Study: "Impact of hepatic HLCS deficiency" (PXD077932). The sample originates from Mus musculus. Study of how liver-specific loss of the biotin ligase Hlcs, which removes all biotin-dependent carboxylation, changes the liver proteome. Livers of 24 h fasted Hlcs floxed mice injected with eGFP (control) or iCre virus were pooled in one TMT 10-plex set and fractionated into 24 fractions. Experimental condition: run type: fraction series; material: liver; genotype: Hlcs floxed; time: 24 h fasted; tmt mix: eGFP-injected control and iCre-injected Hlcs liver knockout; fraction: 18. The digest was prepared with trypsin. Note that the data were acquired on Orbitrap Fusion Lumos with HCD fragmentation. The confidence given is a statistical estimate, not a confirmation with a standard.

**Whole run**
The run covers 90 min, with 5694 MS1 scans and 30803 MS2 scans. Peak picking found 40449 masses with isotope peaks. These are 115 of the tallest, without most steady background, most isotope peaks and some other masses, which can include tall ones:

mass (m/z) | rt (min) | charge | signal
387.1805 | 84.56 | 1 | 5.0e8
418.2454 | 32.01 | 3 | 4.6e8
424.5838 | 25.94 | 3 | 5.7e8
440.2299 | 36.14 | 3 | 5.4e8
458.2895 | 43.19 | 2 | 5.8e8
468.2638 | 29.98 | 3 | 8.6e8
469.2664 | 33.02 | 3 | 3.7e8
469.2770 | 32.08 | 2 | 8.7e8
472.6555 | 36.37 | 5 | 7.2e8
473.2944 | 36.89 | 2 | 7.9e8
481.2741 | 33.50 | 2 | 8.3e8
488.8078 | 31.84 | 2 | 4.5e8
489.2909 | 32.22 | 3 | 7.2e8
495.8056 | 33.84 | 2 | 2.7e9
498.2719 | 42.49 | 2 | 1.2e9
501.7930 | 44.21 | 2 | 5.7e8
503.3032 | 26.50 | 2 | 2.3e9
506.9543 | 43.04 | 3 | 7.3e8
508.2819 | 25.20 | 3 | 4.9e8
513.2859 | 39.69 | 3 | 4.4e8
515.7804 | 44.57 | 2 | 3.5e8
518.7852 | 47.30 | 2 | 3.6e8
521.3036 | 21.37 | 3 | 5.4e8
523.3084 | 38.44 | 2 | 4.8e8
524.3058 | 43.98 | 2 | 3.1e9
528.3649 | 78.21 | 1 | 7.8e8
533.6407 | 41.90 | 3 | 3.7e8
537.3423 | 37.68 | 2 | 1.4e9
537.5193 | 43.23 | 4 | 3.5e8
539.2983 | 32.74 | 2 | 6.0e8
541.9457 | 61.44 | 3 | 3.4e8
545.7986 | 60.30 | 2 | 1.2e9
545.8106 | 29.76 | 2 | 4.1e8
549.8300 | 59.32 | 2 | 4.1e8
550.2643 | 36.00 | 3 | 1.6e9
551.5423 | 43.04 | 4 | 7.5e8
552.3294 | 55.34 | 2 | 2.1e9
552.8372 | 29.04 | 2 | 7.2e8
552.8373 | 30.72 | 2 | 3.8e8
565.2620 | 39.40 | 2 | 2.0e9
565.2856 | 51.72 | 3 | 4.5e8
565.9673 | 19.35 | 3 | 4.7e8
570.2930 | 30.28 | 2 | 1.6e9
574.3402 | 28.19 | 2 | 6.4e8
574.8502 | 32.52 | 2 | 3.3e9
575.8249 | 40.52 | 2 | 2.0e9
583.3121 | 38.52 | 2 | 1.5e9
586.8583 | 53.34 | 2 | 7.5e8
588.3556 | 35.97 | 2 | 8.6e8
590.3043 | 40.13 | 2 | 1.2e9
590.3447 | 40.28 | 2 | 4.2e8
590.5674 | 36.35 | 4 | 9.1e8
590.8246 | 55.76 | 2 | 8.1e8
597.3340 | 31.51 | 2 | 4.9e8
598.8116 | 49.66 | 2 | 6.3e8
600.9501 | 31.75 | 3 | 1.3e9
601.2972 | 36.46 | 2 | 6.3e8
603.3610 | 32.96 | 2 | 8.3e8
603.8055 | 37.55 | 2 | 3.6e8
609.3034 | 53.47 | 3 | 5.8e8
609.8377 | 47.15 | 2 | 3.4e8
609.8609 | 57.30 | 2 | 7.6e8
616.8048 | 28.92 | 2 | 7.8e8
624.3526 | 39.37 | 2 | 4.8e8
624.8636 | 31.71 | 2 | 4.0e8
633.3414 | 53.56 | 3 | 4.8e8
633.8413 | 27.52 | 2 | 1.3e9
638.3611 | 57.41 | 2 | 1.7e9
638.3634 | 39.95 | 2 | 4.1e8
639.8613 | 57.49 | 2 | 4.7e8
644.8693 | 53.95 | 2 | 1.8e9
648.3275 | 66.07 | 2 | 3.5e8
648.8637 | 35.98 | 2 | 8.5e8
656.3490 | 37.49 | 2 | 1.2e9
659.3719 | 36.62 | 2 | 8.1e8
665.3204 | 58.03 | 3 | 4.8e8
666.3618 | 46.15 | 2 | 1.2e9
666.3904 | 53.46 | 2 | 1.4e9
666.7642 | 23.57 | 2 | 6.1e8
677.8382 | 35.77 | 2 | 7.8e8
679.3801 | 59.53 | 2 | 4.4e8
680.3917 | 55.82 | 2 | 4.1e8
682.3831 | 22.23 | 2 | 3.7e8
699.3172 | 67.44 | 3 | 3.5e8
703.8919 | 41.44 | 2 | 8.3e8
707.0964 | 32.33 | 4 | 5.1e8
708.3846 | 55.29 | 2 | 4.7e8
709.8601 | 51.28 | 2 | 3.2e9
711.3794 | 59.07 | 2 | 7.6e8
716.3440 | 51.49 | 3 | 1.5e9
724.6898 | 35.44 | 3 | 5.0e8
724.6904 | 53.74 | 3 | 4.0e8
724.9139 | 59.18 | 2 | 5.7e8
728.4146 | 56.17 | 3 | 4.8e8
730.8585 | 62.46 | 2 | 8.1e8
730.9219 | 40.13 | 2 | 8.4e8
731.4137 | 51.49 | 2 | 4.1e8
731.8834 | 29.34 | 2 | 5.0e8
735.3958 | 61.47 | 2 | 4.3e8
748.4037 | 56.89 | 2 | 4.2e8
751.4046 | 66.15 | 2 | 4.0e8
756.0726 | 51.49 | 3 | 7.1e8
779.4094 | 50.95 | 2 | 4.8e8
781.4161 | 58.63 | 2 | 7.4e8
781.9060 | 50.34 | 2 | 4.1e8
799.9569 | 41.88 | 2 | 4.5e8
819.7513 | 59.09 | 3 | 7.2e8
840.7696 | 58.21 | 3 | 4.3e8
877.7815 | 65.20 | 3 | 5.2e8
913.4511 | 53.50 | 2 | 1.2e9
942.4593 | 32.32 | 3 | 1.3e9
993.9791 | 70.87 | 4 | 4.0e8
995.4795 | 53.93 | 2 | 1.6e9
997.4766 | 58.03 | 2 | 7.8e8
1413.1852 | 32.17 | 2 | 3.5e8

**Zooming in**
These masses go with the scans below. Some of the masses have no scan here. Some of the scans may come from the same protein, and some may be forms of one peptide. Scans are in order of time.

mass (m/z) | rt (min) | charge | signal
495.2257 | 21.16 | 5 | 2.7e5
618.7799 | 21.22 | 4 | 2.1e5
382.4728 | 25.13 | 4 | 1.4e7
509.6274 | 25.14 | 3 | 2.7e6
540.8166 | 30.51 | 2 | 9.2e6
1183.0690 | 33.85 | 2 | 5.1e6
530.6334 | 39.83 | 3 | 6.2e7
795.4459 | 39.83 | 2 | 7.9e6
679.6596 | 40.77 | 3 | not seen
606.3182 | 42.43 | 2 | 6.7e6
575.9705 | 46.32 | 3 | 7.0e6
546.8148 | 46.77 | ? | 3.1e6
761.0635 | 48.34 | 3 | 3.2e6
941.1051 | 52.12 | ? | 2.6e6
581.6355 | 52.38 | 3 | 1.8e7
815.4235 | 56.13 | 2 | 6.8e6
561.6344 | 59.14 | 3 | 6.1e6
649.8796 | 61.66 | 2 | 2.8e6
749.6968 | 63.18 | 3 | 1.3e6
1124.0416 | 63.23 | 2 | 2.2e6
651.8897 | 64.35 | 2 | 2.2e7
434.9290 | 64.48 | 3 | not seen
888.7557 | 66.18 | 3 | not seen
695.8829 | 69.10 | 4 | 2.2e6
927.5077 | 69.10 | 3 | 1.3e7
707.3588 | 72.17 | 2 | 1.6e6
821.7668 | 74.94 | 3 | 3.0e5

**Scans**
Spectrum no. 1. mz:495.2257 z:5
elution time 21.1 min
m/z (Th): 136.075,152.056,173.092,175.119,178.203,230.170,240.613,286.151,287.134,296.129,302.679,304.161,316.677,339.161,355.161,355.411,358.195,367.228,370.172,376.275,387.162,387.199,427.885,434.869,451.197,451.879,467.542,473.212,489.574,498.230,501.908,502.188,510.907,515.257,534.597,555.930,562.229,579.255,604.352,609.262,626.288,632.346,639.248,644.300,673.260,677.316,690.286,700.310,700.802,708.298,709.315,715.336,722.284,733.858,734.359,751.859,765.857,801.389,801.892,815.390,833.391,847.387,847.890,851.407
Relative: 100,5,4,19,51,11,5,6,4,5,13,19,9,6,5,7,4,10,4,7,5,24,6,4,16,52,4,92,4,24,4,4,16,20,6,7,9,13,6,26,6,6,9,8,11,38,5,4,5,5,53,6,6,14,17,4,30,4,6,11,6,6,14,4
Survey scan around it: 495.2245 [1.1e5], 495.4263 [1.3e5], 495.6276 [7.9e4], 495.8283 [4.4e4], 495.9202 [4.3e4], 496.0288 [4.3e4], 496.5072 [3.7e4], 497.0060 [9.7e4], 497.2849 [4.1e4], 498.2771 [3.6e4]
Ion assignments:
m/z 175.119: y1
m/z 304.161: y2
m/z 451.197: y3
m/z 579.255: y4
m/z 708.298: y5
m/z 367.228: b1
m/z 632.346: b3
m/z 316.677: b3++
m/z 434.869: b8+++
m/z 709.315: b9++
m/z 473.212: b9+++
m/z 765.857: b10++
m/z 510.907: b10+++
m/z 847.387: b11++
m/z 286.151: y2-H2O
m/z 287.134: y2-NH3
m/z 387.199: y3-CH4SO
m/z 515.257: y4-CH4SO
m/z 562.229: y4-NH3
m/z 644.300: y5-CH4SO
m/z 690.286: y5-H2O
m/z 715.336: y6-CH4SO
m/z 700.310: b9-H2O++
m/z 700.802: b9-NH3++
m/z 604.352: a3
m/z 387.162: int DRD
m/z 502.188: int DRDD
m/z 136.075: imm Y
m/z 230.170: whole tag
What it could be: {"[TMT6plex]-HQHM[Oxidation]HDRDDLYAEQM[Oxidation]ER": "99%"}
From: FACT complex subunit SPT16 (Supt16h, Q920B9)

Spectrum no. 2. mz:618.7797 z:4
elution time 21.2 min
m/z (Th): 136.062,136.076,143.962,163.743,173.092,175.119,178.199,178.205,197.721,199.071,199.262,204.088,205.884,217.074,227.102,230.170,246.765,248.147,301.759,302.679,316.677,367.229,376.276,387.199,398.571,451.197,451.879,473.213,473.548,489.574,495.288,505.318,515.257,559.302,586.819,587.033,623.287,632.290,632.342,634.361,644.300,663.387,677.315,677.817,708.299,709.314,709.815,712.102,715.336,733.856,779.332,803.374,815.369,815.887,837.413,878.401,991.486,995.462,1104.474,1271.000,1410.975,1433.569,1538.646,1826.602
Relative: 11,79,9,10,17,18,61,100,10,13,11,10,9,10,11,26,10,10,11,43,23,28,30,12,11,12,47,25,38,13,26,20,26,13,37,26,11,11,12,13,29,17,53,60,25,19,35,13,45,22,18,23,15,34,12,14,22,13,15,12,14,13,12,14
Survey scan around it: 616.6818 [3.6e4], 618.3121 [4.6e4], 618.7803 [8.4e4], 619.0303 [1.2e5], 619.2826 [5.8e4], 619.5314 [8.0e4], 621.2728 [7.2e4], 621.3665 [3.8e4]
The same neutral mass as scan 1, in a different charge state and at about the same time. Shared peaks include scan 1's b1, b3, b3++, b9++, b9+++, y1, y3 and y5.
Ion assignments:
m/z 175.119: y1
m/z 451.197: y3
m/z 708.299: y5
m/z 779.332: y6
m/z 367.229: b1
m/z 495.288: b2
m/z 248.147: b2++
m/z 632.342: b3
m/z 316.677: b3++
m/z 709.314: b9++
m/z 473.213: b9+++
m/z 387.199: y3-CH4SO
m/z 515.257: y4-CH4SO
m/z 644.300: y5-CH4SO
m/z 715.336: y6-CH4SO
m/z 878.401: y7-CH4SO
m/z 991.486: y8-CH4SO
m/z 1538.646: y12-H2O
m/z 136.076: imm Y
m/z 230.170: whole tag
m/z 473.548: b9+++ M+1
What it could be: {"[TMT6plex]-HQHM[Oxidation]HDRDDLYAEQM[Oxidation]ER": "99%"}
From: FACT complex subunit SPT16 (Supt16h, Q920B9)

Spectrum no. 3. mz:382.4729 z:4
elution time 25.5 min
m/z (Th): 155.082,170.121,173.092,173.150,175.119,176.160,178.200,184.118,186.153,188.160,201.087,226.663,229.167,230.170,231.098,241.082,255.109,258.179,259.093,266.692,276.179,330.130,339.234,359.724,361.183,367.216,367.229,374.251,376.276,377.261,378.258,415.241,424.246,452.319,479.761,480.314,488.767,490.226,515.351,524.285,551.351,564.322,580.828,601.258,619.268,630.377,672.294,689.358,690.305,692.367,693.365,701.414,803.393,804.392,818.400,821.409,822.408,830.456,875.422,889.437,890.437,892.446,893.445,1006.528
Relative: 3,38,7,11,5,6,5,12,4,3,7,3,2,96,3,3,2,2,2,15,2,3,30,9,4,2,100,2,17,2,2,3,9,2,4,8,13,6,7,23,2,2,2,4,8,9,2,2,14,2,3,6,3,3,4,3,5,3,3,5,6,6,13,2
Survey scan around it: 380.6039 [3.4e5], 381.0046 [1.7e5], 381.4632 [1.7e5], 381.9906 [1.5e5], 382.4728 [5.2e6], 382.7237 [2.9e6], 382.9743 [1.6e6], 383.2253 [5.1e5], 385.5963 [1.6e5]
Ion assignments:
m/z 376.276: y1
m/z 266.692: y2++
m/z 359.724: y4++
m/z 424.246: y5++
m/z 488.767: y6++
m/z 524.285: y7++
m/z 580.828: y8++
m/z 367.229: b1
m/z 184.118: b1++
m/z 480.314: b2
m/z 551.351: b3
m/z 276.179: b3++
m/z 515.351: y2-NH3
m/z 258.179: y2-NH3++
m/z 630.377: y3-NH3
m/z 701.414: y4-NH3
m/z 830.456: y5-NH3
m/z 415.241: y5-H2O++
m/z 479.761: y6-H2O++
m/z 339.234: a1
m/z 452.319: a2
m/z 173.092: int AE-CO
m/z 201.087: int AE
m/z 231.098: int EE-CO
m/z 241.082: int EE-H2O
m/z 259.093: int EE
m/z 330.130: int AEE
m/z 230.170: whole tag
What it could be: {"[TMT6plex]-HIAEEADRK[TMT6plex]": "99%"}
From: Tropomyosin 3, related sequence 7 (Tpm3-rs7, D3Z2H9)

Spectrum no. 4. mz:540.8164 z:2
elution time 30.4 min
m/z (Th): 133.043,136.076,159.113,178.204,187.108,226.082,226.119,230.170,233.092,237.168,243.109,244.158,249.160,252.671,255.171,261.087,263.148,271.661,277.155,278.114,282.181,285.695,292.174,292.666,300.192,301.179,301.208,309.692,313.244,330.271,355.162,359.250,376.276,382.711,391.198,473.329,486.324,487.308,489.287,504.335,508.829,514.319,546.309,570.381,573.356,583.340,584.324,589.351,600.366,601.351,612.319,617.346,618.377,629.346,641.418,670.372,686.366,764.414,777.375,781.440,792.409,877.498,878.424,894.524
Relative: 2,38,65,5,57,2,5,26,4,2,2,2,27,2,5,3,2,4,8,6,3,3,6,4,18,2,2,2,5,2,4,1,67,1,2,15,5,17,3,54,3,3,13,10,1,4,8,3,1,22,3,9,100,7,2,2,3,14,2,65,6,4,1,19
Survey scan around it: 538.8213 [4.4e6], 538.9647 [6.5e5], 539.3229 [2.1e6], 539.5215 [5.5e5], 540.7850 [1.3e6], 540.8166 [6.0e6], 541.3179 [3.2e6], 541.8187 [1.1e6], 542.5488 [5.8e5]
Ion assignments:
m/z 376.276: y1
m/z 504.335: y2
m/z 618.377: y3
m/z 781.440: y4
m/z 894.524: y5
m/z 187.108: b2
m/z 300.192: b3
m/z 359.250: y1-NH3
m/z 486.324: y2-H2O
m/z 487.308: y2-NH3
m/z 600.366: y3-H2O
m/z 601.351: y3-NH3
m/z 764.414: y4-NH3
m/z 382.711: y4-NH3++
m/z 877.498: y5-NH3
m/z 282.181: b3-H2O
m/z 159.113: a2
m/z 243.109: int NQ
m/z 249.160: int LY-CO
m/z 277.155: int LY
m/z 278.114: int YN
m/z 391.198: int LYN
m/z 136.076: imm Y
m/z 230.170: whole tag
What it could be: {"SVLYNQK[TMT6plex]": "99%"}
From: UDP-glucuronosyltransferase 2A3 (Ugt2a3, Q8BWQ1)

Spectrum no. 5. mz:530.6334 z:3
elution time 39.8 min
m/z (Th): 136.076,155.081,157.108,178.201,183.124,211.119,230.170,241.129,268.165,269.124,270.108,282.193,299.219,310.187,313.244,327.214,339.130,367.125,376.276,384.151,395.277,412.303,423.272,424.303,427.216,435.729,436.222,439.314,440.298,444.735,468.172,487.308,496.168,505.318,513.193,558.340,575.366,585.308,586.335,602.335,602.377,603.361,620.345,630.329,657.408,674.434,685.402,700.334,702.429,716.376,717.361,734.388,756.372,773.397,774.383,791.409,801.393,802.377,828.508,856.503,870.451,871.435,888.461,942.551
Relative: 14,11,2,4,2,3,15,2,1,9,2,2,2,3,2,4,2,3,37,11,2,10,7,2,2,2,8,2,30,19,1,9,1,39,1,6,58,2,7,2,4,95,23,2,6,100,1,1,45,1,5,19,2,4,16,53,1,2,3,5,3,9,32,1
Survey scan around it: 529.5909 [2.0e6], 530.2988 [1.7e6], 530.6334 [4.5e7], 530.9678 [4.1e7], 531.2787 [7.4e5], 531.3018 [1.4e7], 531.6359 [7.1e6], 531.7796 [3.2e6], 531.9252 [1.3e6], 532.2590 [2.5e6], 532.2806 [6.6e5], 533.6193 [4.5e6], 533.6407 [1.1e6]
Ion assignments:
m/z 376.276: y1
m/z 505.318: y2
m/z 620.345: y3
m/z 734.388: y4
m/z 791.409: y5
m/z 888.461: y6
m/z 444.735: y6++
m/z 327.214: b3
m/z 440.298: b4
m/z 603.361: b5
m/z 702.429: b6
m/z 856.503: b8
m/z 487.308: y2-H2O
m/z 602.335: y3-H2O
m/z 716.376: y4-H2O
m/z 717.361: y4-NH3
m/z 773.397: y5-H2O
m/z 774.383: y5-NH3
m/z 870.451: y6-H2O
m/z 871.435: y6-NH3
m/z 435.729: y6-H2O++
m/z 436.222: y6-NH3++
m/z 211.119: b2-NH3
m/z 310.187: b3-NH3
m/z 423.272: b4-NH3
m/z 586.335: b5-NH3
m/z 685.402: b6-NH3
m/z 299.219: a3
m/z 412.303: a4
m/z 575.366: a5
m/z 674.434: a6
m/z 828.508: a8
m/z 155.081: int PG
m/z 269.124: int PGN
m/z 384.151: int PGND
m/z 513.193: int PGNDE
m/z 136.076: imm Y
m/z 230.170: whole tag
What it could be: {"RAVLYVPGNDEK[TMT6plex]": "99%"}
From: Citramalyl-CoA lyase, mitochondrial (Clybl, Q8R4N0)

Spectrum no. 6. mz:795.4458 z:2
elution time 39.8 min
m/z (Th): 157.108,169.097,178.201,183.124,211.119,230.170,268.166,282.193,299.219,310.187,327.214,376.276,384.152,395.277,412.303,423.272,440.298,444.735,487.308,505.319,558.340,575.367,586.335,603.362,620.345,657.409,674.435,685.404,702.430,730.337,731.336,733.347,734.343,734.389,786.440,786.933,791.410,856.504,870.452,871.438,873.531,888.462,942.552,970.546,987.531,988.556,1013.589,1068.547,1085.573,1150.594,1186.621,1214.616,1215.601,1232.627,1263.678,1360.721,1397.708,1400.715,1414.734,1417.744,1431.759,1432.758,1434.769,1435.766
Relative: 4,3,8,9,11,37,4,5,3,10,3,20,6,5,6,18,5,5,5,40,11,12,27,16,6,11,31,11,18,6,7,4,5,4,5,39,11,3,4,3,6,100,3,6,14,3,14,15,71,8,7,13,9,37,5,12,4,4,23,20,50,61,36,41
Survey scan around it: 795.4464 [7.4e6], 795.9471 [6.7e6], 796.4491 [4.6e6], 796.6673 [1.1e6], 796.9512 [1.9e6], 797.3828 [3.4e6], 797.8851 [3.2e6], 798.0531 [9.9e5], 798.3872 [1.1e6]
Same neutral mass as scan 5, in a different charge state and at about the same time. Recurring here: scan 5's b8, y1, y2, y3, y4, y5, y6 and y6++.
Ion assignments:
m/z 376.276: y1
m/z 505.319: y2
m/z 620.345: y3
m/z 734.389: y4
m/z 791.410: y5
m/z 888.462: y6
m/z 444.735: y6++
m/z 987.531: y7
m/z 1150.594: y8
m/z 1263.678: y9
m/z 327.214: b3
m/z 440.298: b4
m/z 603.362: b5
m/z 702.430: b6
m/z 856.504: b8
m/z 970.546: b9
m/z 1085.573: b10
m/z 1214.616: b11
m/z 487.308: y2-H2O
m/z 870.452: y6-H2O
m/z 871.438: y6-NH3
m/z 211.119: b2-NH3
m/z 310.187: b3-NH3
m/z 423.272: b4-NH3
m/z 586.335: b5-NH3
m/z 685.404: b6-NH3
m/z 1068.547: b10-NH3
m/z 299.219: a3
m/z 412.303: a4
m/z 575.367: a5
m/z 674.435: a6
m/z 942.552: a9
m/z 1186.621: a11
m/z 786.440: prec-H2O++
m/z 786.933: prec-NH3++
m/z 384.152: int PGND
m/z 230.170: whole tag
What it could be: {"RAVLYVPGNDEK[TMT6plex]": "99%"}
From: Citramalyl-CoA lyase, mitochondrial (Clybl, Q8R4N0)

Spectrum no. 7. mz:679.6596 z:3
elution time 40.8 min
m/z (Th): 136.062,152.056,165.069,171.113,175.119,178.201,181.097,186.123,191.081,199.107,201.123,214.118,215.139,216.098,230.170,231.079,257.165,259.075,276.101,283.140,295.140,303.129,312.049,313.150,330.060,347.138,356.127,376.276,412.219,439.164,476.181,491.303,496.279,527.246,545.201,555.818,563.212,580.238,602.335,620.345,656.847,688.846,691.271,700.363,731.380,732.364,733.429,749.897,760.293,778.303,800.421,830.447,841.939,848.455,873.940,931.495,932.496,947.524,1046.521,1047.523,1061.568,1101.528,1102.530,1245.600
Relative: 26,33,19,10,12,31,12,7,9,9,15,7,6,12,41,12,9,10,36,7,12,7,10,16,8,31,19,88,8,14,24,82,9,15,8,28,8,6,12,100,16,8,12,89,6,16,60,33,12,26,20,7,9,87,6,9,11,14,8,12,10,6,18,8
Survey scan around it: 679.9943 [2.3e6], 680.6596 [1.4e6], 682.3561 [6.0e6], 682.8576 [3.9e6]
Ion assignments:
m/z 376.276: y1
m/z 491.303: y2
m/z 620.345: y3
m/z 733.429: y4
m/z 848.455: y5
m/z 947.524: y6
m/z 1061.568: y7
m/z 276.101: b2
m/z 347.138: b3
m/z 476.181: b4
m/z 563.212: b5
m/z 691.271: b6
m/z 778.303: b7
m/z 602.335: y3-H2O
m/z 830.447: y5-H2O
m/z 259.075: b2-NH3
m/z 283.140: b3-CH4SO
m/z 545.201: b5-H2O
m/z 760.293: b7-H2O
m/z 171.113: int PT-CO
m/z 181.097: int PT-H2O
m/z 186.123: int NV-CO
m/z 199.107: int PT
m/z 214.118: int NV
m/z 216.098: int SQ
m/z 295.140: int QSP-H2O
m/z 303.129: int SQS
m/z 313.150: int QSP
m/z 412.219: int PTNV
m/z 527.246: int PTNVD
m/z 230.170: whole tag
What it could be: {"M[Oxidation]QAESQSPTNVDLEDK[TMT6plex]": "99%"}
From: 182 kDa tankyrase-1-binding protein (Tnks1bp1, P58871)

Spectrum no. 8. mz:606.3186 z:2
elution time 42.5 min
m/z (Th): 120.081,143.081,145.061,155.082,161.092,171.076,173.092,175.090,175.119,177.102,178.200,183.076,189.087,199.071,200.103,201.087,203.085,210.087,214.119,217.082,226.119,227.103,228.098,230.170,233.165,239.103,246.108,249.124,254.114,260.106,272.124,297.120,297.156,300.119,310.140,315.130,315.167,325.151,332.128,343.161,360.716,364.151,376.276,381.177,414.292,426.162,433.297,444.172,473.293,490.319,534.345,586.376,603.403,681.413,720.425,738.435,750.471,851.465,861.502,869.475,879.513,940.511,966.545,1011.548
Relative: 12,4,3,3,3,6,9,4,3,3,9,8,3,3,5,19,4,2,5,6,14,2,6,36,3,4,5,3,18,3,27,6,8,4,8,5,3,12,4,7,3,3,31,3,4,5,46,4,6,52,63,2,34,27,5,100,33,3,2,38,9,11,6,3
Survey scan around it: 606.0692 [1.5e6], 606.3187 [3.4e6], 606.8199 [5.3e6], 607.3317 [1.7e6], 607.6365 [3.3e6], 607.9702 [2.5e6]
Ion assignments:
m/z 376.276: y1
m/z 433.297: y2
m/z 534.345: y3
m/z 681.413: y4
m/z 738.435: y5
m/z 869.475: y6
m/z 940.511: y7
m/z 1011.548: y8
m/z 201.087: b2
m/z 272.124: b3
m/z 343.161: b4
m/z 720.425: y5-H2O
m/z 360.716: y5-H2O++
m/z 851.465: y6-H2O
m/z 183.076: b2-H2O
m/z 254.114: b3-H2O
m/z 325.151: b4-H2O
m/z 173.092: a2
m/z 315.167: a4
m/z 143.081: int AA
m/z 175.090: int AM-CO
m/z 203.085: int AM
m/z 214.119: int AAA
m/z 249.124: int FT
m/z 260.106: int AMG
m/z 120.081: imm F
m/z 230.170: whole tag
What it could be: {"EAAAMGFTGK[TMT6plex]": "99%"}
From: Citramalyl-CoA lyase, mitochondrial (Clybl, Q8R4N0)

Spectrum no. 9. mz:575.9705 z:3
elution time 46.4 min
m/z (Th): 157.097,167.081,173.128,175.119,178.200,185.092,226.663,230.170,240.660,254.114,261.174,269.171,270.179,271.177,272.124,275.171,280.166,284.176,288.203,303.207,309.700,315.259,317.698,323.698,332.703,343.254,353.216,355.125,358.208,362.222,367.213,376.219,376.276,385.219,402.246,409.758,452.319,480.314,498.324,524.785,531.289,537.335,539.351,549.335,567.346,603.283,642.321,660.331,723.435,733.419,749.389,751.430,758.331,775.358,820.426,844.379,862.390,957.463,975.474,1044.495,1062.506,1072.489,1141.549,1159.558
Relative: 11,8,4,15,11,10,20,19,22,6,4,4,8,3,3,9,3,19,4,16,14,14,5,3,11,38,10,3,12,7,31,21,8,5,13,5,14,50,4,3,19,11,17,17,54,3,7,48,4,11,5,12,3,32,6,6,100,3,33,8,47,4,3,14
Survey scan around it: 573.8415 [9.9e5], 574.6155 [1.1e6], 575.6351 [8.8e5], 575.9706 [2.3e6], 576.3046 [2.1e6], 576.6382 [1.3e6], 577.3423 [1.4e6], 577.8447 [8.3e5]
Ion assignments:
m/z 175.119: y1
m/z 288.203: y2
m/z 402.246: y3
m/z 531.289: y4
m/z 660.331: y5
m/z 775.358: y6
m/z 862.390: y7
m/z 975.474: y8
m/z 1062.506: y9
m/z 1159.558: y10
m/z 343.254: b1
m/z 480.314: b2
m/z 240.660: b2++
m/z 567.346: b3
m/z 284.176: b3++
m/z 332.703: b4++
m/z 751.430: b5
m/z 376.219: b5++
m/z 271.177: y2-NH3
m/z 385.219: y3-NH3
m/z 642.321: y5-H2O
m/z 758.331: y6-NH3
m/z 844.379: y7-H2O
m/z 957.463: y8-H2O
m/z 1044.495: y9-H2O
m/z 1141.549: y10-H2O
m/z 549.335: b3-H2O
m/z 275.171: b3-H2O++
m/z 323.698: b4-H2O++
m/z 733.419: b5-H2O
m/z 367.213: b5-H2O++
m/z 524.785: b8-H2O++
m/z 315.259: a1
m/z 452.319: a2
m/z 539.351: a3
m/z 723.435: a5
m/z 157.097: int SP-CO
m/z 167.081: int SP-H2O
m/z 185.092: int SP
m/z 254.114: int SPS-H2O
m/z 272.124: int SPS
m/z 230.170: whole tag
What it could be: {"[TMT6plex]-LHSPSLSDEENLR": "99%"}
From: 6-pyruvoyl tetrahydrobiopterin synthase (Pts, Q9R1Z7)

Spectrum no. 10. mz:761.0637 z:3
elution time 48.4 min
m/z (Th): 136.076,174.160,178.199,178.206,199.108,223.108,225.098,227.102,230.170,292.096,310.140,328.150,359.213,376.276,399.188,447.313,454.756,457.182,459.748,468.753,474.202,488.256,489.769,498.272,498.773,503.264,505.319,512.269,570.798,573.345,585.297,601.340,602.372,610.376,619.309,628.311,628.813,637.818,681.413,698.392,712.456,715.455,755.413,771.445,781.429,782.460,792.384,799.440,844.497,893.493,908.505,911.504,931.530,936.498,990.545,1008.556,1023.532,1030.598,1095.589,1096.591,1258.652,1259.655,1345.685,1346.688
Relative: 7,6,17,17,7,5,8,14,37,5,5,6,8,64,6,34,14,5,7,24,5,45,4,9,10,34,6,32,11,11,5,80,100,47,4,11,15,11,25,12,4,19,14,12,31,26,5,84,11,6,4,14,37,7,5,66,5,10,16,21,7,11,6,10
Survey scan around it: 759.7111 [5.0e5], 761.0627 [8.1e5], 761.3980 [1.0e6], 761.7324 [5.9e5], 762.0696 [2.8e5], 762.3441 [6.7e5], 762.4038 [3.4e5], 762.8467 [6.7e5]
Ion assignments:
m/z 376.276: y1
m/z 447.313: y2
m/z 610.376: y3
m/z 681.413: y4
m/z 782.460: y5
m/z 911.504: y6
m/z 1008.556: y7
m/z 1095.589: y8
m/z 1258.652: y9
m/z 1345.685: y10
m/z 359.213: b1
m/z 488.256: b2
m/z 601.340: b3
m/z 698.392: b4
m/z 799.440: b5
m/z 936.498: b6
m/z 468.753: b6++
m/z 1023.532: b7
m/z 512.269: b7++
m/z 893.493: y6-H2O
m/z 990.545: y7-H2O
m/z 781.429: b5-H2O
m/z 459.748: b6-H2O++
m/z 503.264: b7-H2O++
m/z 628.311: b9-H2O++
m/z 573.345: a3
m/z 771.445: a5
m/z 908.505: a6
m/z 199.108: int PT
m/z 225.098: int HS
m/z 227.102: int PE
m/z 310.140: int PET-H2O
m/z 328.150: int PET
m/z 399.188: int PETA
m/z 136.076: imm Y
m/z 230.170: whole tag
m/z 628.813: b9-H2O++ M+1
m/z 1096.591: y8 M+1
What it could be: {"[TMT6plex]-EEIPTHSYSPETAYAK[TMT6plex]": "99%"}
From: Transmembrane protein 135 (Tmem135, Q9CYV5)

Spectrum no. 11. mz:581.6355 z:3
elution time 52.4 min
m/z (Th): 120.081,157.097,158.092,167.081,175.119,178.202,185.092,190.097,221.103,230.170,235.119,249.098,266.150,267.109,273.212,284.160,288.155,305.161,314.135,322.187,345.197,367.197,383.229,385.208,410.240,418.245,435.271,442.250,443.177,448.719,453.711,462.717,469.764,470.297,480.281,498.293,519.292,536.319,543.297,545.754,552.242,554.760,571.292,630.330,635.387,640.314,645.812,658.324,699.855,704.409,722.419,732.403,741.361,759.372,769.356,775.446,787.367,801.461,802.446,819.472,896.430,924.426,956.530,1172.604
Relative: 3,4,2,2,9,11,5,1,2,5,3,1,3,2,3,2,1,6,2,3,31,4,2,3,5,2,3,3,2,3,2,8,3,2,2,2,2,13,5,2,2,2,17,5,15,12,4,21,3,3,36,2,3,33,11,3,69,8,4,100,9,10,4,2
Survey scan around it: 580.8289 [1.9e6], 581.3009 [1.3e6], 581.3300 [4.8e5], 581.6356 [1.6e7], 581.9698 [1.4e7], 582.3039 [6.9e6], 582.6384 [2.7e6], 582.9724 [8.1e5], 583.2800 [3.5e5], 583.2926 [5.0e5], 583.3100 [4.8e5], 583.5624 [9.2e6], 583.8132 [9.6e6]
Ion assignments:
m/z 175.119: y1
m/z 322.187: y2
m/z 435.271: y3
m/z 536.319: y4
m/z 635.387: y5
m/z 722.419: y6
m/z 819.472: y7
m/z 410.240: y7++
m/z 956.530: y8
m/z 1172.604: y10
m/z 699.855: y12++
m/z 345.197: b1
m/z 442.250: b2
m/z 571.292: b3
m/z 658.324: b4
m/z 787.367: b5
m/z 924.426: b6
m/z 462.717: b6++
m/z 554.760: b8++
m/z 158.092: y1-NH3
m/z 305.161: y2-NH3
m/z 418.245: y3-NH3
m/z 519.292: y4-NH3
m/z 704.409: y6-H2O
m/z 801.461: y7-H2O
m/z 802.446: y7-NH3
m/z 469.764: y8-H2O++
m/z 640.314: b4-H2O
m/z 769.356: b5-H2O
m/z 453.711: b6-H2O++
m/z 545.754: b8-H2O++
m/z 645.812: b10-H2O++
m/z 630.330: a4
m/z 759.372: a5
m/z 896.430: a6
m/z 157.097: int PS-CO
m/z 167.081: int PS-H2O
m/z 185.092: int PS
m/z 235.119: int HP
m/z 249.098: int EH-H2O
m/z 266.150: int PSV-H2O
m/z 267.109: int EH
m/z 284.160: int PSV
m/z 288.155: int SVT
m/z 314.135: int PES
m/z 385.208: int PSVT
m/z 443.177: int PESE
m/z 498.293: int PSVTL
m/z 120.081: imm F
m/z 230.170: whole tag
What it could be: {"[TMT6plex]-DPESEHPSVTLFR": "99%"}
From: Aminoacylase-1 (Acy1, Q99JW2)

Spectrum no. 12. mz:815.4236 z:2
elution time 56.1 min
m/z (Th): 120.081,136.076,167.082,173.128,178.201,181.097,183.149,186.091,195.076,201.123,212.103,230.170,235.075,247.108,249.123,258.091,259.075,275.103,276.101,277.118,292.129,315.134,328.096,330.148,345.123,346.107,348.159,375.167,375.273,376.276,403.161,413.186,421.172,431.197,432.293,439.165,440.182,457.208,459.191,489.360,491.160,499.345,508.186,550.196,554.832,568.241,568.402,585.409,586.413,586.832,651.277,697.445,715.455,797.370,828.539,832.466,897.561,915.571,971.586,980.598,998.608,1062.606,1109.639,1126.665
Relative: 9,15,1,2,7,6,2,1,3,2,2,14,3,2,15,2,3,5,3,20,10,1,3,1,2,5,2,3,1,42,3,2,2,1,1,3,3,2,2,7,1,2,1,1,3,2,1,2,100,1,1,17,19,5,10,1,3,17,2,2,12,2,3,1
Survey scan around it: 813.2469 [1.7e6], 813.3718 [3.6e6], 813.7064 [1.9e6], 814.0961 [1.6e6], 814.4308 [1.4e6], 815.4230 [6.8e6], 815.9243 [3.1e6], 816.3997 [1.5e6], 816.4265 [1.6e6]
Ion assignments:
m/z 376.276: y1
m/z 489.360: y2
m/z 586.413: y3
m/z 715.455: y4
m/z 828.539: y5
m/z 915.571: y6
m/z 1062.606: y7
m/z 277.118: b2
m/z 440.182: b3
m/z 568.241: b4
m/z 568.402: y3-H2O
m/z 697.445: y4-H2O
m/z 897.561: y6-H2O
m/z 998.608: y7-CH4SO
m/z 1126.665: y8-CH4SO
m/z 586.832: y8-H2O++
m/z 651.277: b5-CH4SO
m/z 249.123: a2
m/z 173.128: int SL-CO
m/z 201.123: int SL
m/z 235.075: int M[Oxidation]S
m/z 276.101: int QM[Oxidation]
m/z 292.129: int YQ
m/z 330.148: int M[Oxidation]SL-H2O
m/z 348.159: int M[Oxidation]SL
m/z 403.161: int EYQ-H2O
m/z 421.172: int EYQ
m/z 439.165: int YQM[Oxidation]
m/z 120.081: imm F
m/z 136.076: imm Y
m/z 230.170: whole tag
What it could be: {"FEYQM[Oxidation]SLEPIK[TMT6plex]": "99%"}
From: Integrin alpha-1 (Itga1, Q3V3R4)

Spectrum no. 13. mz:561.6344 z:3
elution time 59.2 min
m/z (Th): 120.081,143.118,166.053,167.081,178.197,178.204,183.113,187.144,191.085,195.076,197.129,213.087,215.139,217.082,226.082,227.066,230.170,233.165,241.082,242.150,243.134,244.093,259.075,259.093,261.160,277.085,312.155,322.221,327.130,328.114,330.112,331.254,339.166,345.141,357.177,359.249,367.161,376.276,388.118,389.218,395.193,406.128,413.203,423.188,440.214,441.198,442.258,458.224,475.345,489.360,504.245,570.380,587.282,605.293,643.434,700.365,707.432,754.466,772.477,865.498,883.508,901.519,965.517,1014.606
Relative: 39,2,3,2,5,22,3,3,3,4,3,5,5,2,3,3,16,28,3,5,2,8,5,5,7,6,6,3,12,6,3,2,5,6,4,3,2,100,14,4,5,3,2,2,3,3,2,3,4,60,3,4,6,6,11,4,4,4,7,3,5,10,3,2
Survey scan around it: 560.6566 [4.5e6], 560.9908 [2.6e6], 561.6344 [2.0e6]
Ion assignments:
m/z 376.276: y1
m/z 489.360: y2
m/z 707.432: y4
m/z 965.517: y6
m/z 261.160: b2
m/z 389.218: b3
m/z 504.245: b4
m/z 605.293: b5
m/z 359.249: y1-NH3
m/z 643.434: y4-CH4SO
m/z 772.477: y5-CH4SO
m/z 901.519: y6-CH4SO
m/z 1014.606: y7-CH4SO
m/z 587.282: b5-H2O
m/z 700.365: b6-H2O
m/z 233.165: a2
m/z 187.144: int TI-CO
m/z 197.129: int TI-H2O
m/z 215.139: int TI
m/z 217.082: int DT
m/z 241.082: int EE-H2O
m/z 242.150: int LQ
m/z 243.134: int IE
m/z 244.093: int QD
m/z 259.075: int EM[Oxidation]-H2O
m/z 259.093: int EE
m/z 277.085: int EM[Oxidation]
m/z 327.130: int QDT-H2O
m/z 345.141: int QDT
m/z 357.177: int LQD
m/z 388.118: int EEM[Oxidation]-H2O
m/z 406.128: int EEM[Oxidation]
m/z 458.224: int LQDT
m/z 120.081: imm F
m/z 230.170: whole tag
What it could be: {"FLQDTIEEM[Oxidation]ALK[TMT6plex]": "99%"}
From: Mitochondrial proton/calcium exchanger protein (Letm1, Q9Z2I0)

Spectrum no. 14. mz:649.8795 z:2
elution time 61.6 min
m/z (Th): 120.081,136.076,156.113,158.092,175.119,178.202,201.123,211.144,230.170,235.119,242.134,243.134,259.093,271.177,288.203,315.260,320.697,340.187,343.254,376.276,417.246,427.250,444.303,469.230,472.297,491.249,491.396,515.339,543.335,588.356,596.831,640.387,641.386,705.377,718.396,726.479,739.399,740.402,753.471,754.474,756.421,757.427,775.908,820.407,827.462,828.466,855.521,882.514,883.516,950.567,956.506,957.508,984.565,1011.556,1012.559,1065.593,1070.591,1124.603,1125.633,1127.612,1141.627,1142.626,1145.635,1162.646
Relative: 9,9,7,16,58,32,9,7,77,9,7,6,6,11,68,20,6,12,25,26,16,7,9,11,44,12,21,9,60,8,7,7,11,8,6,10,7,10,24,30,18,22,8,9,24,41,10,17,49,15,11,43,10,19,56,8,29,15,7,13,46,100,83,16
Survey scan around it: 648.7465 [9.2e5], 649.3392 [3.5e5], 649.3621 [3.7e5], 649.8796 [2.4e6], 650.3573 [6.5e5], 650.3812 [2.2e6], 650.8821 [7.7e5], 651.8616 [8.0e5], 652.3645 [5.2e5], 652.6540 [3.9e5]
Ion assignments:
m/z 175.119: y1
m/z 288.203: y2
m/z 417.246: y3
m/z 756.421: y6
m/z 827.462: y7
m/z 956.506: y8
m/z 343.254: b1
m/z 472.297: b2
m/z 543.335: b3
m/z 640.387: b4
m/z 753.471: b5
m/z 882.514: b6
m/z 1011.556: b7
m/z 158.092: y1-NH3
m/z 271.177: y2-NH3
m/z 739.399: y6-NH3
m/z 315.260: a1
m/z 444.303: a2
m/z 515.339: a3
m/z 340.187: int PLE
m/z 469.230: int PLEE
m/z 230.170: whole tag
What it could be: {"[TMT6plex]-LEAPLEELR": "99%"}
From: 26S proteasome non-ATPase regulatory subunit 5 (Psmd5, Q8BJY1)

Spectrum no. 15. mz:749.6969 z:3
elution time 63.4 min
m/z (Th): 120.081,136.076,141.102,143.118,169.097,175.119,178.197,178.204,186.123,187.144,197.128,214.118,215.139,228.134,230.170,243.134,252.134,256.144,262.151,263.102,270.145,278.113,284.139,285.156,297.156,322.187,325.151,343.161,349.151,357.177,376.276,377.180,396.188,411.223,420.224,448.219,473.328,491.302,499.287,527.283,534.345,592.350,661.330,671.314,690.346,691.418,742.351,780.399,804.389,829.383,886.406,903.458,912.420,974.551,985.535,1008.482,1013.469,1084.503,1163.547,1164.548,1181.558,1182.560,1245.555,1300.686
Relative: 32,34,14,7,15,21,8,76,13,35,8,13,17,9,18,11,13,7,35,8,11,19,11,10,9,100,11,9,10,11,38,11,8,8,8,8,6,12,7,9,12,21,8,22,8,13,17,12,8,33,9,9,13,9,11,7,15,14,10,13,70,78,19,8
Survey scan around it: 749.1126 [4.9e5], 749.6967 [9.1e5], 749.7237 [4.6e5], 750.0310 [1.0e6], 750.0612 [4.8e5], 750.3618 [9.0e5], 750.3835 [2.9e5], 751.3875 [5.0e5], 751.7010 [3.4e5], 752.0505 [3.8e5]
Ion assignments:
m/z 175.119: y1
m/z 322.187: y2
m/z 671.314: y5
m/z 742.351: y6
m/z 829.383: y7
m/z 1245.555: y11
m/z 243.134: b2
m/z 357.177: b4
m/z 527.283: b6
m/z 690.346: b7
m/z 804.389: b8
m/z 903.458: b9
m/z 912.420: y8-CH4SO
m/z 1013.469: y9-CH4SO
m/z 1084.503: y10-CH4SO
m/z 1181.558: y11-CH4SO
m/z 215.139: a2
m/z 499.287: a6
m/z 214.118: int GGV
m/z 228.134: int GVA
m/z 252.134: int PAT-H2O
m/z 270.145: int PAT
m/z 285.156: int GGVA
m/z 343.161: int EGGV
m/z 349.151: int AYN
m/z 377.180: int YNV
m/z 448.219: int VAYN
m/z 120.081: imm F
m/z 136.076: imm Y
m/z 1182.560: y11-CH4SO M+1
What it could be: {"LEGGVAYNVVPATM[Oxidation]SASFDFR": "98%"}
From: Aminoacylase-1 (Acy1, Q99JW2)

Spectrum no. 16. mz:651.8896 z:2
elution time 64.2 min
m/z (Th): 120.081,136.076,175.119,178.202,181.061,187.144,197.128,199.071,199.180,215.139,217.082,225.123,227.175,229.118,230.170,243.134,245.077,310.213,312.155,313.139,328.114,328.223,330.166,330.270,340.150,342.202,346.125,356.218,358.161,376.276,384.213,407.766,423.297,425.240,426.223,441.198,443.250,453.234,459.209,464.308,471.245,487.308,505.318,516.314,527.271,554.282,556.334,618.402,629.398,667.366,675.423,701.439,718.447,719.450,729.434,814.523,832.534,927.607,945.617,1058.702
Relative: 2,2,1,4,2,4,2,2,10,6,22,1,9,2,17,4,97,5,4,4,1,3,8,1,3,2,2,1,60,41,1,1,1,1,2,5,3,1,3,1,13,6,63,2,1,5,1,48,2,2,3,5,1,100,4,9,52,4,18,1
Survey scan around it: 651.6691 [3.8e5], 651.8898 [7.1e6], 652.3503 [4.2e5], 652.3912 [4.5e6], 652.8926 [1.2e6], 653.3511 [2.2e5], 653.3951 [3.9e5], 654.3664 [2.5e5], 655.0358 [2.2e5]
Ion assignments:
m/z 376.276: y1
m/z 505.318: y2
m/z 618.402: y3
m/z 719.450: y4
m/z 832.534: y5
m/z 945.617: y6
m/z 1058.702: y7
m/z 245.077: b2
m/z 358.161: b3
m/z 471.245: b4
m/z 487.308: y2-H2O
m/z 701.439: y4-H2O
m/z 814.523: y5-H2O
m/z 407.766: y5-H2O++
m/z 927.607: y6-H2O
m/z 464.308: y6-H2O++
m/z 340.150: b3-H2O
m/z 453.234: b4-H2O
m/z 667.366: b6-H2O
m/z 217.082: a2
m/z 330.166: a3
m/z 443.250: a4
m/z 187.144: int LT-CO
m/z 197.128: int LT-H2O
m/z 199.180: int IL-CO
m/z 215.139: int LT
m/z 225.123: int EI-H2O
m/z 227.175: int IL
m/z 243.134: int EI
m/z 310.213: int LLT-H2O
m/z 328.223: int LLT
m/z 356.218: int EIL
m/z 230.170: whole tag
What it could be: {"DEILLTLEK[TMT6plex]": "99%"}
From: Mitochondrial-processing peptidase subunit alpha (Pmpca, Q9DC61)

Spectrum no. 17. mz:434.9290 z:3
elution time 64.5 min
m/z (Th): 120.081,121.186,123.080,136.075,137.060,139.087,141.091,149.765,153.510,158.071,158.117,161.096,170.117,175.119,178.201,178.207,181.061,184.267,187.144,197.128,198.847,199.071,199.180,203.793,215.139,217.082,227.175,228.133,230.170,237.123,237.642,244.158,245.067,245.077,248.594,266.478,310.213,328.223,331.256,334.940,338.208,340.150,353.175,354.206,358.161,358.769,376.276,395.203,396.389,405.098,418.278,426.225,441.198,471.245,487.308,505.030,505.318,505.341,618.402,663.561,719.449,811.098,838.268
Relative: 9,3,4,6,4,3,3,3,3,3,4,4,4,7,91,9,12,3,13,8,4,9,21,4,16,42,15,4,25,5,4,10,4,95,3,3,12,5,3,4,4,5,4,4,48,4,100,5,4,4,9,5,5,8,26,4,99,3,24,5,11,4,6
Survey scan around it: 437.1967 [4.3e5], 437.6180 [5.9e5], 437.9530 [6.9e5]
Same neutral mass as scan 16, in a different charge state and at about the same time. Recurring here: scan 16's b2, b3, b4, y1, y2, y3 and y4.
Ion assignments:
m/z 376.276: y1
m/z 505.318: y2
m/z 618.402: y3
m/z 719.449: y4
m/z 245.077: b2
m/z 358.161: b3
m/z 471.245: b4
m/z 487.308: y2-H2O
m/z 244.158: y2-H2O++
m/z 340.150: b3-H2O
m/z 217.082: a2
m/z 187.144: int LT-CO
m/z 197.128: int LT-H2O
m/z 199.180: int IL-CO
m/z 215.139: int LT
m/z 227.175: int IL
m/z 310.213: int LLT-H2O
m/z 328.223: int LLT
m/z 230.170: whole tag
What it could be: {"DEILLTLEK[TMT6plex]": "99%"}
From: Mitochondrial-processing peptidase subunit alpha (Pmpca, Q9DC61)

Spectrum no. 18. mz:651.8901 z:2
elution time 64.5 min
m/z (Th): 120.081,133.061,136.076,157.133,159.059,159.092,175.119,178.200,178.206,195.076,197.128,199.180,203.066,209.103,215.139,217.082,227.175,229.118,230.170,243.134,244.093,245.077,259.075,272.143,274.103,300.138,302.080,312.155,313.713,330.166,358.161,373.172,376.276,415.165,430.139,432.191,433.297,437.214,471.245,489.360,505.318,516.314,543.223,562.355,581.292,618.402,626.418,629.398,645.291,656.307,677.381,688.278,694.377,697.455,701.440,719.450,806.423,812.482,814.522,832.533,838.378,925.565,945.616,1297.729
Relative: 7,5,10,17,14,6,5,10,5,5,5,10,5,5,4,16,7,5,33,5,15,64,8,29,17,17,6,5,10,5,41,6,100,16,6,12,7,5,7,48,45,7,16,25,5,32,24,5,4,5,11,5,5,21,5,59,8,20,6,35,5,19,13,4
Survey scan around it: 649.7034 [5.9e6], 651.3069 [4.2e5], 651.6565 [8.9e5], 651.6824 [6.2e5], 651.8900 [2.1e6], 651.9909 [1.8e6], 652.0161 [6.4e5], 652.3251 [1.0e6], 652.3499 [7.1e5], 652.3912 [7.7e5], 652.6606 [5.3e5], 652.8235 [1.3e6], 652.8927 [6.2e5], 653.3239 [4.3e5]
Same neutral mass as scan 17, at another charge and at about the same time. The peaks in common include scan 17's b2, b3, b4, y1, y2, y3 and y4.
Ion assignments:
m/z 376.276: y1
m/z 505.318: y2
m/z 618.402: y3
m/z 719.450: y4
m/z 832.533: y5
m/z 945.616: y6
m/z 245.077: b2
m/z 358.161: b3
m/z 471.245: b4
m/z 701.440: y4-H2O
m/z 814.522: y5-H2O
m/z 217.082: a2
m/z 330.166: a3
m/z 197.128: int LT-H2O
m/z 199.180: int IL-CO
m/z 215.139: int LT
m/z 227.175: int IL
m/z 243.134: int EI
m/z 230.170: whole tag
What it could be: {"DEILLTLEK[TMT6plex]": "99%"}
From: Mitochondrial-processing peptidase subunit alpha (Pmpca, Q9DC61)

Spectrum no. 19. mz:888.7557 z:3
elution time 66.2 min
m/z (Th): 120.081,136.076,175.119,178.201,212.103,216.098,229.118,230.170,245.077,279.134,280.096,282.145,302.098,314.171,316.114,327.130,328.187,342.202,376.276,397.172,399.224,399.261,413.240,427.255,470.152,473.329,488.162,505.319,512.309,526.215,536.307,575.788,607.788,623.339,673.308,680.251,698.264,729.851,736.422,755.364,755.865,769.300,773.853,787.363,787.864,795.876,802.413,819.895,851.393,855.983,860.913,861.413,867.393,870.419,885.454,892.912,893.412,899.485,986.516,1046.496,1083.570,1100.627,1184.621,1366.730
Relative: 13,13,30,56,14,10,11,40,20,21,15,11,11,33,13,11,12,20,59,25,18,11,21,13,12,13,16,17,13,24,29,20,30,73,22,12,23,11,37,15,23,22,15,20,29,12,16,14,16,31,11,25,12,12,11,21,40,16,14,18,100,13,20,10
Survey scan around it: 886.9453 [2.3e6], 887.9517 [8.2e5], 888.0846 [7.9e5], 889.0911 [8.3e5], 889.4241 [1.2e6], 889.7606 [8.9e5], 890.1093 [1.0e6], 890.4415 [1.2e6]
Ion assignments:
m/z 280.096: y2
m/z 802.413: b5
m/z 607.788: b8++
m/z 673.308: b9++
m/z 729.851: b10++
m/z 787.363: b11++
m/z 851.393: b12++
m/z 216.098: y2-CH4SO
m/z 899.485: y8-CH4SO
m/z 885.454: b6-CH4SO
m/z 892.912: b13-H2O++
m/z 230.170: whole tag
m/z 787.864: b11++ M+1
m/z 893.412: b13-H2O++ M+1
What it could be: {"[TMT6plex]-EENLSM[Oxidation]HQMLDQTLLELNNM[Oxidation]": "85%", "anything else": "15%"}
From: a variant or close relative of Tropomyosin 3, related sequence 7 (Tpm3-rs7, D3Z2H9)

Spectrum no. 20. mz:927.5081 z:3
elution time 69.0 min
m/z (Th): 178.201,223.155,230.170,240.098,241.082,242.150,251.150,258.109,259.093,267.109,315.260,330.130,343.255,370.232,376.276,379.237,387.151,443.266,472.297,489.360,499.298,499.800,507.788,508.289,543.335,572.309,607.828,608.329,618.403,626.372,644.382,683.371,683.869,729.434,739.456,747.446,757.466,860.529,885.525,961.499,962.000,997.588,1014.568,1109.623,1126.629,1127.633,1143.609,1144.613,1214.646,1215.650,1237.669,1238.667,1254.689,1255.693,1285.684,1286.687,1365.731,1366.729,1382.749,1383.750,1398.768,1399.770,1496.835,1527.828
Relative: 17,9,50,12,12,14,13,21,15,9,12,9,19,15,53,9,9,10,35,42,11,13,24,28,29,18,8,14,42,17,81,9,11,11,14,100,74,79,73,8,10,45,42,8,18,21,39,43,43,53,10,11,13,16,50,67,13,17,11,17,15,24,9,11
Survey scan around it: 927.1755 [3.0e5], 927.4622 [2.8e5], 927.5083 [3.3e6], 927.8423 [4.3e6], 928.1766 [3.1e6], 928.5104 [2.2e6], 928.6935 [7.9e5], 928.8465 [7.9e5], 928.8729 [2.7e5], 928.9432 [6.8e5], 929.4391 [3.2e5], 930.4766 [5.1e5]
Ion assignments:
m/z 376.276: y1
m/z 489.360: y2
m/z 618.403: y3
m/z 747.446: y4
m/z 860.529: y5
m/z 997.588: y6
m/z 499.298: y6++
m/z 1126.629: y7
m/z 1254.689: y8
m/z 1382.749: y9
m/z 343.255: b1
m/z 472.297: b2
m/z 543.335: b3
m/z 644.382: b4
m/z 757.466: b5
m/z 885.525: b6
m/z 1014.568: b7
m/z 1143.609: b8
m/z 1214.646: b9
m/z 1285.684: b10
m/z 1398.768: b11
m/z 729.434: y4-H2O
m/z 1237.669: y8-NH3
m/z 1365.731: y9-NH3
m/z 683.371: y9-NH3++
m/z 626.372: b4-H2O
m/z 739.456: b5-H2O
m/z 315.260: a1
m/z 223.155: int HL-CO
m/z 240.098: int QE-H2O
m/z 241.082: int EE-H2O
m/z 242.150: int LQ
m/z 251.150: int HL
m/z 258.109: int QE
m/z 259.093: int EE
m/z 267.109: int EH
m/z 330.130: int EEA
m/z 387.151: int QEE
m/z 230.170: whole tag
m/z 499.800: y6++ M+1
m/z 683.869: y9-NH3++ M+1
m/z 1127.633: y7 M+1
m/z 1144.613: b8 M+1
m/z 1215.650: b9 M+1
m/z 1238.667: y8-NH3 M+1
m/z 1255.693: y8 M+1
m/z 1286.687: b10 M+1
m/z 1366.729: y9-NH3 M+1
m/z 1383.750: y9 M+1
m/z 1399.770: b11 M+1
What it could be: {"[TMT6plex]-LEATLQEEAAIQQEHLEELK[TMT6plex]": "99%"}
From: Mitochondrial proton/calcium exchanger protein (Letm1, Q9Z2I0)

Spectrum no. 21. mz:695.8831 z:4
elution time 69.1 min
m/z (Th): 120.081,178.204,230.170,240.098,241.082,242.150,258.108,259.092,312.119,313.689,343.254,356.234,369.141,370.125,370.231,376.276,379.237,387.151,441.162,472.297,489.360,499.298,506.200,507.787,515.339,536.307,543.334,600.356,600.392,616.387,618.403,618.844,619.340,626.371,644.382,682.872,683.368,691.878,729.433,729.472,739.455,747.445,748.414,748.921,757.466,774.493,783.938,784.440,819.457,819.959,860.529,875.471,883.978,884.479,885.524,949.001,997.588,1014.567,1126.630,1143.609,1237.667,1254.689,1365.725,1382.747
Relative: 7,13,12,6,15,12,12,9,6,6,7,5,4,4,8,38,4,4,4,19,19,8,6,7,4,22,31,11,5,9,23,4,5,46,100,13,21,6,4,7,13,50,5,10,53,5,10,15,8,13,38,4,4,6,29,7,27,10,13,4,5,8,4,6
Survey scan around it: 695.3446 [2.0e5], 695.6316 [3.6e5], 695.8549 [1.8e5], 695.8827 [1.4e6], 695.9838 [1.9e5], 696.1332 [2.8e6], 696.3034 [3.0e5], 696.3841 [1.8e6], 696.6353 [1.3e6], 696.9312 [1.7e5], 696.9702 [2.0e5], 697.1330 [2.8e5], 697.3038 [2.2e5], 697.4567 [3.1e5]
The same neutral mass as scan 20, in a different charge state and at about the same time. Shared peaks include scan 20's y3, y4, y5, y6, y6++, y7, y8 and y9.
Ion assignments:
m/z 376.276: y1
m/z 489.360: y2
m/z 618.403: y3
m/z 747.445: y4
m/z 860.529: y5
m/z 997.588: y6
m/z 499.298: y6++
m/z 1126.630: y7
m/z 1254.689: y8
m/z 1382.747: y9
m/z 691.878: y9++
m/z 748.414: y10++
m/z 783.938: y11++
m/z 819.457: y12++
m/z 883.978: y13++
m/z 343.254: b1
m/z 472.297: b2
m/z 543.334: b3
m/z 644.382: b4
m/z 757.466: b5
m/z 885.524: b6
m/z 1014.567: b7
m/z 1143.609: b8
m/z 600.392: y3-H2O
m/z 729.433: y4-H2O
m/z 1237.667: y8-NH3
m/z 618.844: y8-H2O++
m/z 619.340: y8-NH3++
m/z 1365.725: y9-NH3
m/z 682.872: y9-H2O++
m/z 683.368: y9-NH3++
m/z 875.471: y13-NH3++
m/z 626.371: b4-H2O
m/z 739.455: b5-H2O
m/z 515.339: a3
m/z 616.387: a4
m/z 729.472: a5
m/z 240.098: int QE-H2O
m/z 241.082: int EE-H2O
m/z 242.150: int LQ
m/z 258.108: int QE
m/z 259.092: int EE
m/z 369.141: int QEE-H2O
m/z 387.151: int QEE
m/z 230.170: whole tag
m/z 784.440: y11++ M+1
m/z 819.959: y12++ M+1
m/z 884.479: y13++ M+1
What it could be: {"[TMT6plex]-LEATLQEEAAIQQEHLEELK[TMT6plex]": "99%"}
From: Mitochondrial proton/calcium exchanger protein (Letm1, Q9Z2I0)

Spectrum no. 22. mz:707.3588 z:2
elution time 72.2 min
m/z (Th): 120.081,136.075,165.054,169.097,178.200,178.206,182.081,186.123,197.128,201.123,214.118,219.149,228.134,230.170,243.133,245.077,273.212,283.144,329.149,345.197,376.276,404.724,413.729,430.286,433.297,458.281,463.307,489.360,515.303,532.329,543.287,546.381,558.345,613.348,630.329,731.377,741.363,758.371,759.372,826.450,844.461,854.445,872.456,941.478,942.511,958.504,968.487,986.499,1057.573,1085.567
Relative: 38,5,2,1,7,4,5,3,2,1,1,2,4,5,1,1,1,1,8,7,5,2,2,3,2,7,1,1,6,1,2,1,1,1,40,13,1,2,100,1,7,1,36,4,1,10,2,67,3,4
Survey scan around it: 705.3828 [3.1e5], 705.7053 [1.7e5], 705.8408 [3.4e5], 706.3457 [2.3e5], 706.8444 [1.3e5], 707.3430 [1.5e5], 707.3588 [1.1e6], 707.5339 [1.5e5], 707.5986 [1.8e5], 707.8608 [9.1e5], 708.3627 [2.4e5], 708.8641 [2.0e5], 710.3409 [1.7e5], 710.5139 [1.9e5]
Ion assignments:
m/z 182.081: y1
m/z 329.149: y2
m/z 345.197: b1
m/z 458.281: b2
m/z 515.303: b3
m/z 630.329: b4
m/z 759.372: b5
m/z 872.456: b6
m/z 986.499: b7
m/z 1085.567: b8
m/z 741.363: b5-H2O
m/z 854.445: b6-H2O
m/z 968.487: b7-H2O
m/z 430.286: a2
m/z 731.377: a5
m/z 844.461: a6
m/z 958.504: a7
m/z 1057.573: a8
m/z 186.123: int NV-CO
m/z 214.118: int NV
m/z 228.134: int IN
m/z 243.133: int EI
m/z 245.077: int DE
m/z 120.081: imm F
m/z 136.075: imm Y
m/z 230.170: whole tag
What it could be: {"[TMT6plex]-DIGDEINVFY": "99%"}
From: Integrin alpha-1 (Itga1, Q3V3R4)

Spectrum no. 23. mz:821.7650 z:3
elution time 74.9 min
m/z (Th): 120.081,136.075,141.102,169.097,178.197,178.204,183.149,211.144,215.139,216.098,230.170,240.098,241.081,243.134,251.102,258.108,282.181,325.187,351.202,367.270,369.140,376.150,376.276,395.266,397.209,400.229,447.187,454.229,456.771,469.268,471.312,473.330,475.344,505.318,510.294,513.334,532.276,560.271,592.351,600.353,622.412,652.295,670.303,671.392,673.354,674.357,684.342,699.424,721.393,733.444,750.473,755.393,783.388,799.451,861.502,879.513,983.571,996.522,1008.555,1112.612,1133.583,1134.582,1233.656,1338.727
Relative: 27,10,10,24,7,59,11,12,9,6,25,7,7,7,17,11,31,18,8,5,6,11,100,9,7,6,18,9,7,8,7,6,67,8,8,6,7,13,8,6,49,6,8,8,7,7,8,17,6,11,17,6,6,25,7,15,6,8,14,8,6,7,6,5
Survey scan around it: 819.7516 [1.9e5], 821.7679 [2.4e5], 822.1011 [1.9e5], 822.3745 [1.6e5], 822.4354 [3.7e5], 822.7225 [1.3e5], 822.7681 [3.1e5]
Ion assignments:
m/z 376.276: y1
m/z 475.344: y2
m/z 622.412: y3
m/z 750.473: y4
m/z 879.513: y5
m/z 1008.555: y6
m/z 376.150: b3
m/z 447.187: b4
m/z 560.271: b5
m/z 673.354: b6
m/z 733.444: y4-NH3
m/z 861.502: y5-H2O
m/z 1233.656: y8-NH3
m/z 251.102: a2
m/z 532.276: a5
m/z 141.102: int PA-CO
m/z 169.097: int PA
m/z 183.149: int LP-CO
m/z 211.144: int LP
m/z 215.139: int EL-CO
m/z 240.098: int EQ-H2O
m/z 243.134: int EL
m/z 258.108: int EQ
m/z 282.181: int PAL
m/z 325.187: int PLN
m/z 395.266: int PALL
m/z 454.229: int PLNE
m/z 670.303: int PLNESE
m/z 120.081: imm F
m/z 136.075: imm Y
m/z 230.170: whole tag
What it could be: {"DYPALLPLNESELEEQFVK[TMT6plex]": "99%"}
From: Mitochondrial translation release factor in rescue (Mtrfr, Q80VP5)

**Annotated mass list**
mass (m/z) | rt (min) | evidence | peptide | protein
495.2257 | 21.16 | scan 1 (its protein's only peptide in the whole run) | [TMT6plex]-HQHM[Oxidation]HDRDDLYAEQM[Oxidation]ER | Supt16h (rests on one peptide)
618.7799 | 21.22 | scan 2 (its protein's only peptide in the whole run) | [TMT6plex]-HQHM[Oxidation]HDRDDLYAEQM[Oxidation]ER | Supt16h (rests on one peptide)
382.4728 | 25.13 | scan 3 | [TMT6plex]-HIAEEADRK[TMT6plex] | Tpm3-rs7
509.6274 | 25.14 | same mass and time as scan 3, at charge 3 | [TMT6plex]-HIAEEADRK[TMT6plex] | Tpm3-rs7
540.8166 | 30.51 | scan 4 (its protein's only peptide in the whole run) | SVLYNQK[TMT6plex] | Ugt2a3 (rests on one peptide)
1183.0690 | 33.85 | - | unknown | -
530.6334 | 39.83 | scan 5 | RAVLYVPGNDEK[TMT6plex] | Clybl
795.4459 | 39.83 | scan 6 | RAVLYVPGNDEK[TMT6plex] | Clybl
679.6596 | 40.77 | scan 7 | M[Oxidation]QAESQSPTNVDLEDK[TMT6plex] | Tnks1bp1
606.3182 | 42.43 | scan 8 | EAAAMGFTGK[TMT6plex] | Clybl
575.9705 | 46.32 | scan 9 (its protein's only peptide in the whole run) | [TMT6plex]-LHSPSLSDEENLR | Pts (rests on one peptide)
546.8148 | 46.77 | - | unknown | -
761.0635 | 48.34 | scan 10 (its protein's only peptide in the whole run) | [TMT6plex]-EEIPTHSYSPETAYAK[TMT6plex] | Tmem135 (rests on one peptide)
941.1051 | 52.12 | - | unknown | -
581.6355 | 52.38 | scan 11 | [TMT6plex]-DPESEHPSVTLFR | Acy1
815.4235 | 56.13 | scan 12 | FEYQM[Oxidation]SLEPIK[TMT6plex] | Itga1
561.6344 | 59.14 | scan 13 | FLQDTIEEM[Oxidation]ALK[TMT6plex] | Letm1
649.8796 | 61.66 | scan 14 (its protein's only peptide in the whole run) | [TMT6plex]-LEAPLEELR | Psmd5 (rests on one peptide)
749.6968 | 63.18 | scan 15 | LEGGVAYNVVPATM[Oxidation]SASFDFR | Acy1
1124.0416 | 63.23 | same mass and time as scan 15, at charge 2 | LEGGVAYNVVPATM[Oxidation]SASFDFR | Acy1
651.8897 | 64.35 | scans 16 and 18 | DEILLTLEK[TMT6plex] | Pmpca
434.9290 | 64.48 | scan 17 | DEILLTLEK[TMT6plex] | Pmpca
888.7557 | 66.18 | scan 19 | [TMT6plex]-EENLSM[Oxidation]HQMLDQTLLELNNM[Oxidation] | a variant or close relative of Tpm3-rs7
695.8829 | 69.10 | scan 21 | [TMT6plex]-LEATLQEEAAIQQEHLEELK[TMT6plex] | Letm1
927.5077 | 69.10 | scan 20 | [TMT6plex]-LEATLQEEAAIQQEHLEELK[TMT6plex] | Letm1
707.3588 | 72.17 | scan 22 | [TMT6plex]-DIGDEINVFY | Itga1
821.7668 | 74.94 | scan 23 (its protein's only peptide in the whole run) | DYPALLPLNESELEEQFVK[TMT6plex] | Mtrfr (rests on one peptide)

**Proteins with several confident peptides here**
- Scans 3 and 19: 2 peptides of Tropomyosin 3, related sequence 7 (Tpm3-rs7, D3Z2H9) or of its close relatives.
- Scans 5, 6 and 8: 2 peptides of Citramalyl-CoA lyase, mitochondrial (Clybl, Q8R4N0). These scans cover residues 44-55 and 258-267 of its 338 residues.
- Scans 11 and 15: 2 peptides of Aminoacylase-1 (Acy1, Q99JW2). These scans cover residues 5-17 and 256-276 of its 408 residues.
- Scans 12 and 22: 2 peptides of Integrin alpha-1 (Itga1, Q3V3R4). These scans cover residues 535-545 and 977-986 of its 1179 residues.
- Scans 13, 20 and 21: 2 peptides of Mitochondrial proton/calcium exchanger protein (Letm1, Q9Z2I0). These scans cover residues 262-273 and 465-484 of its 738 residues.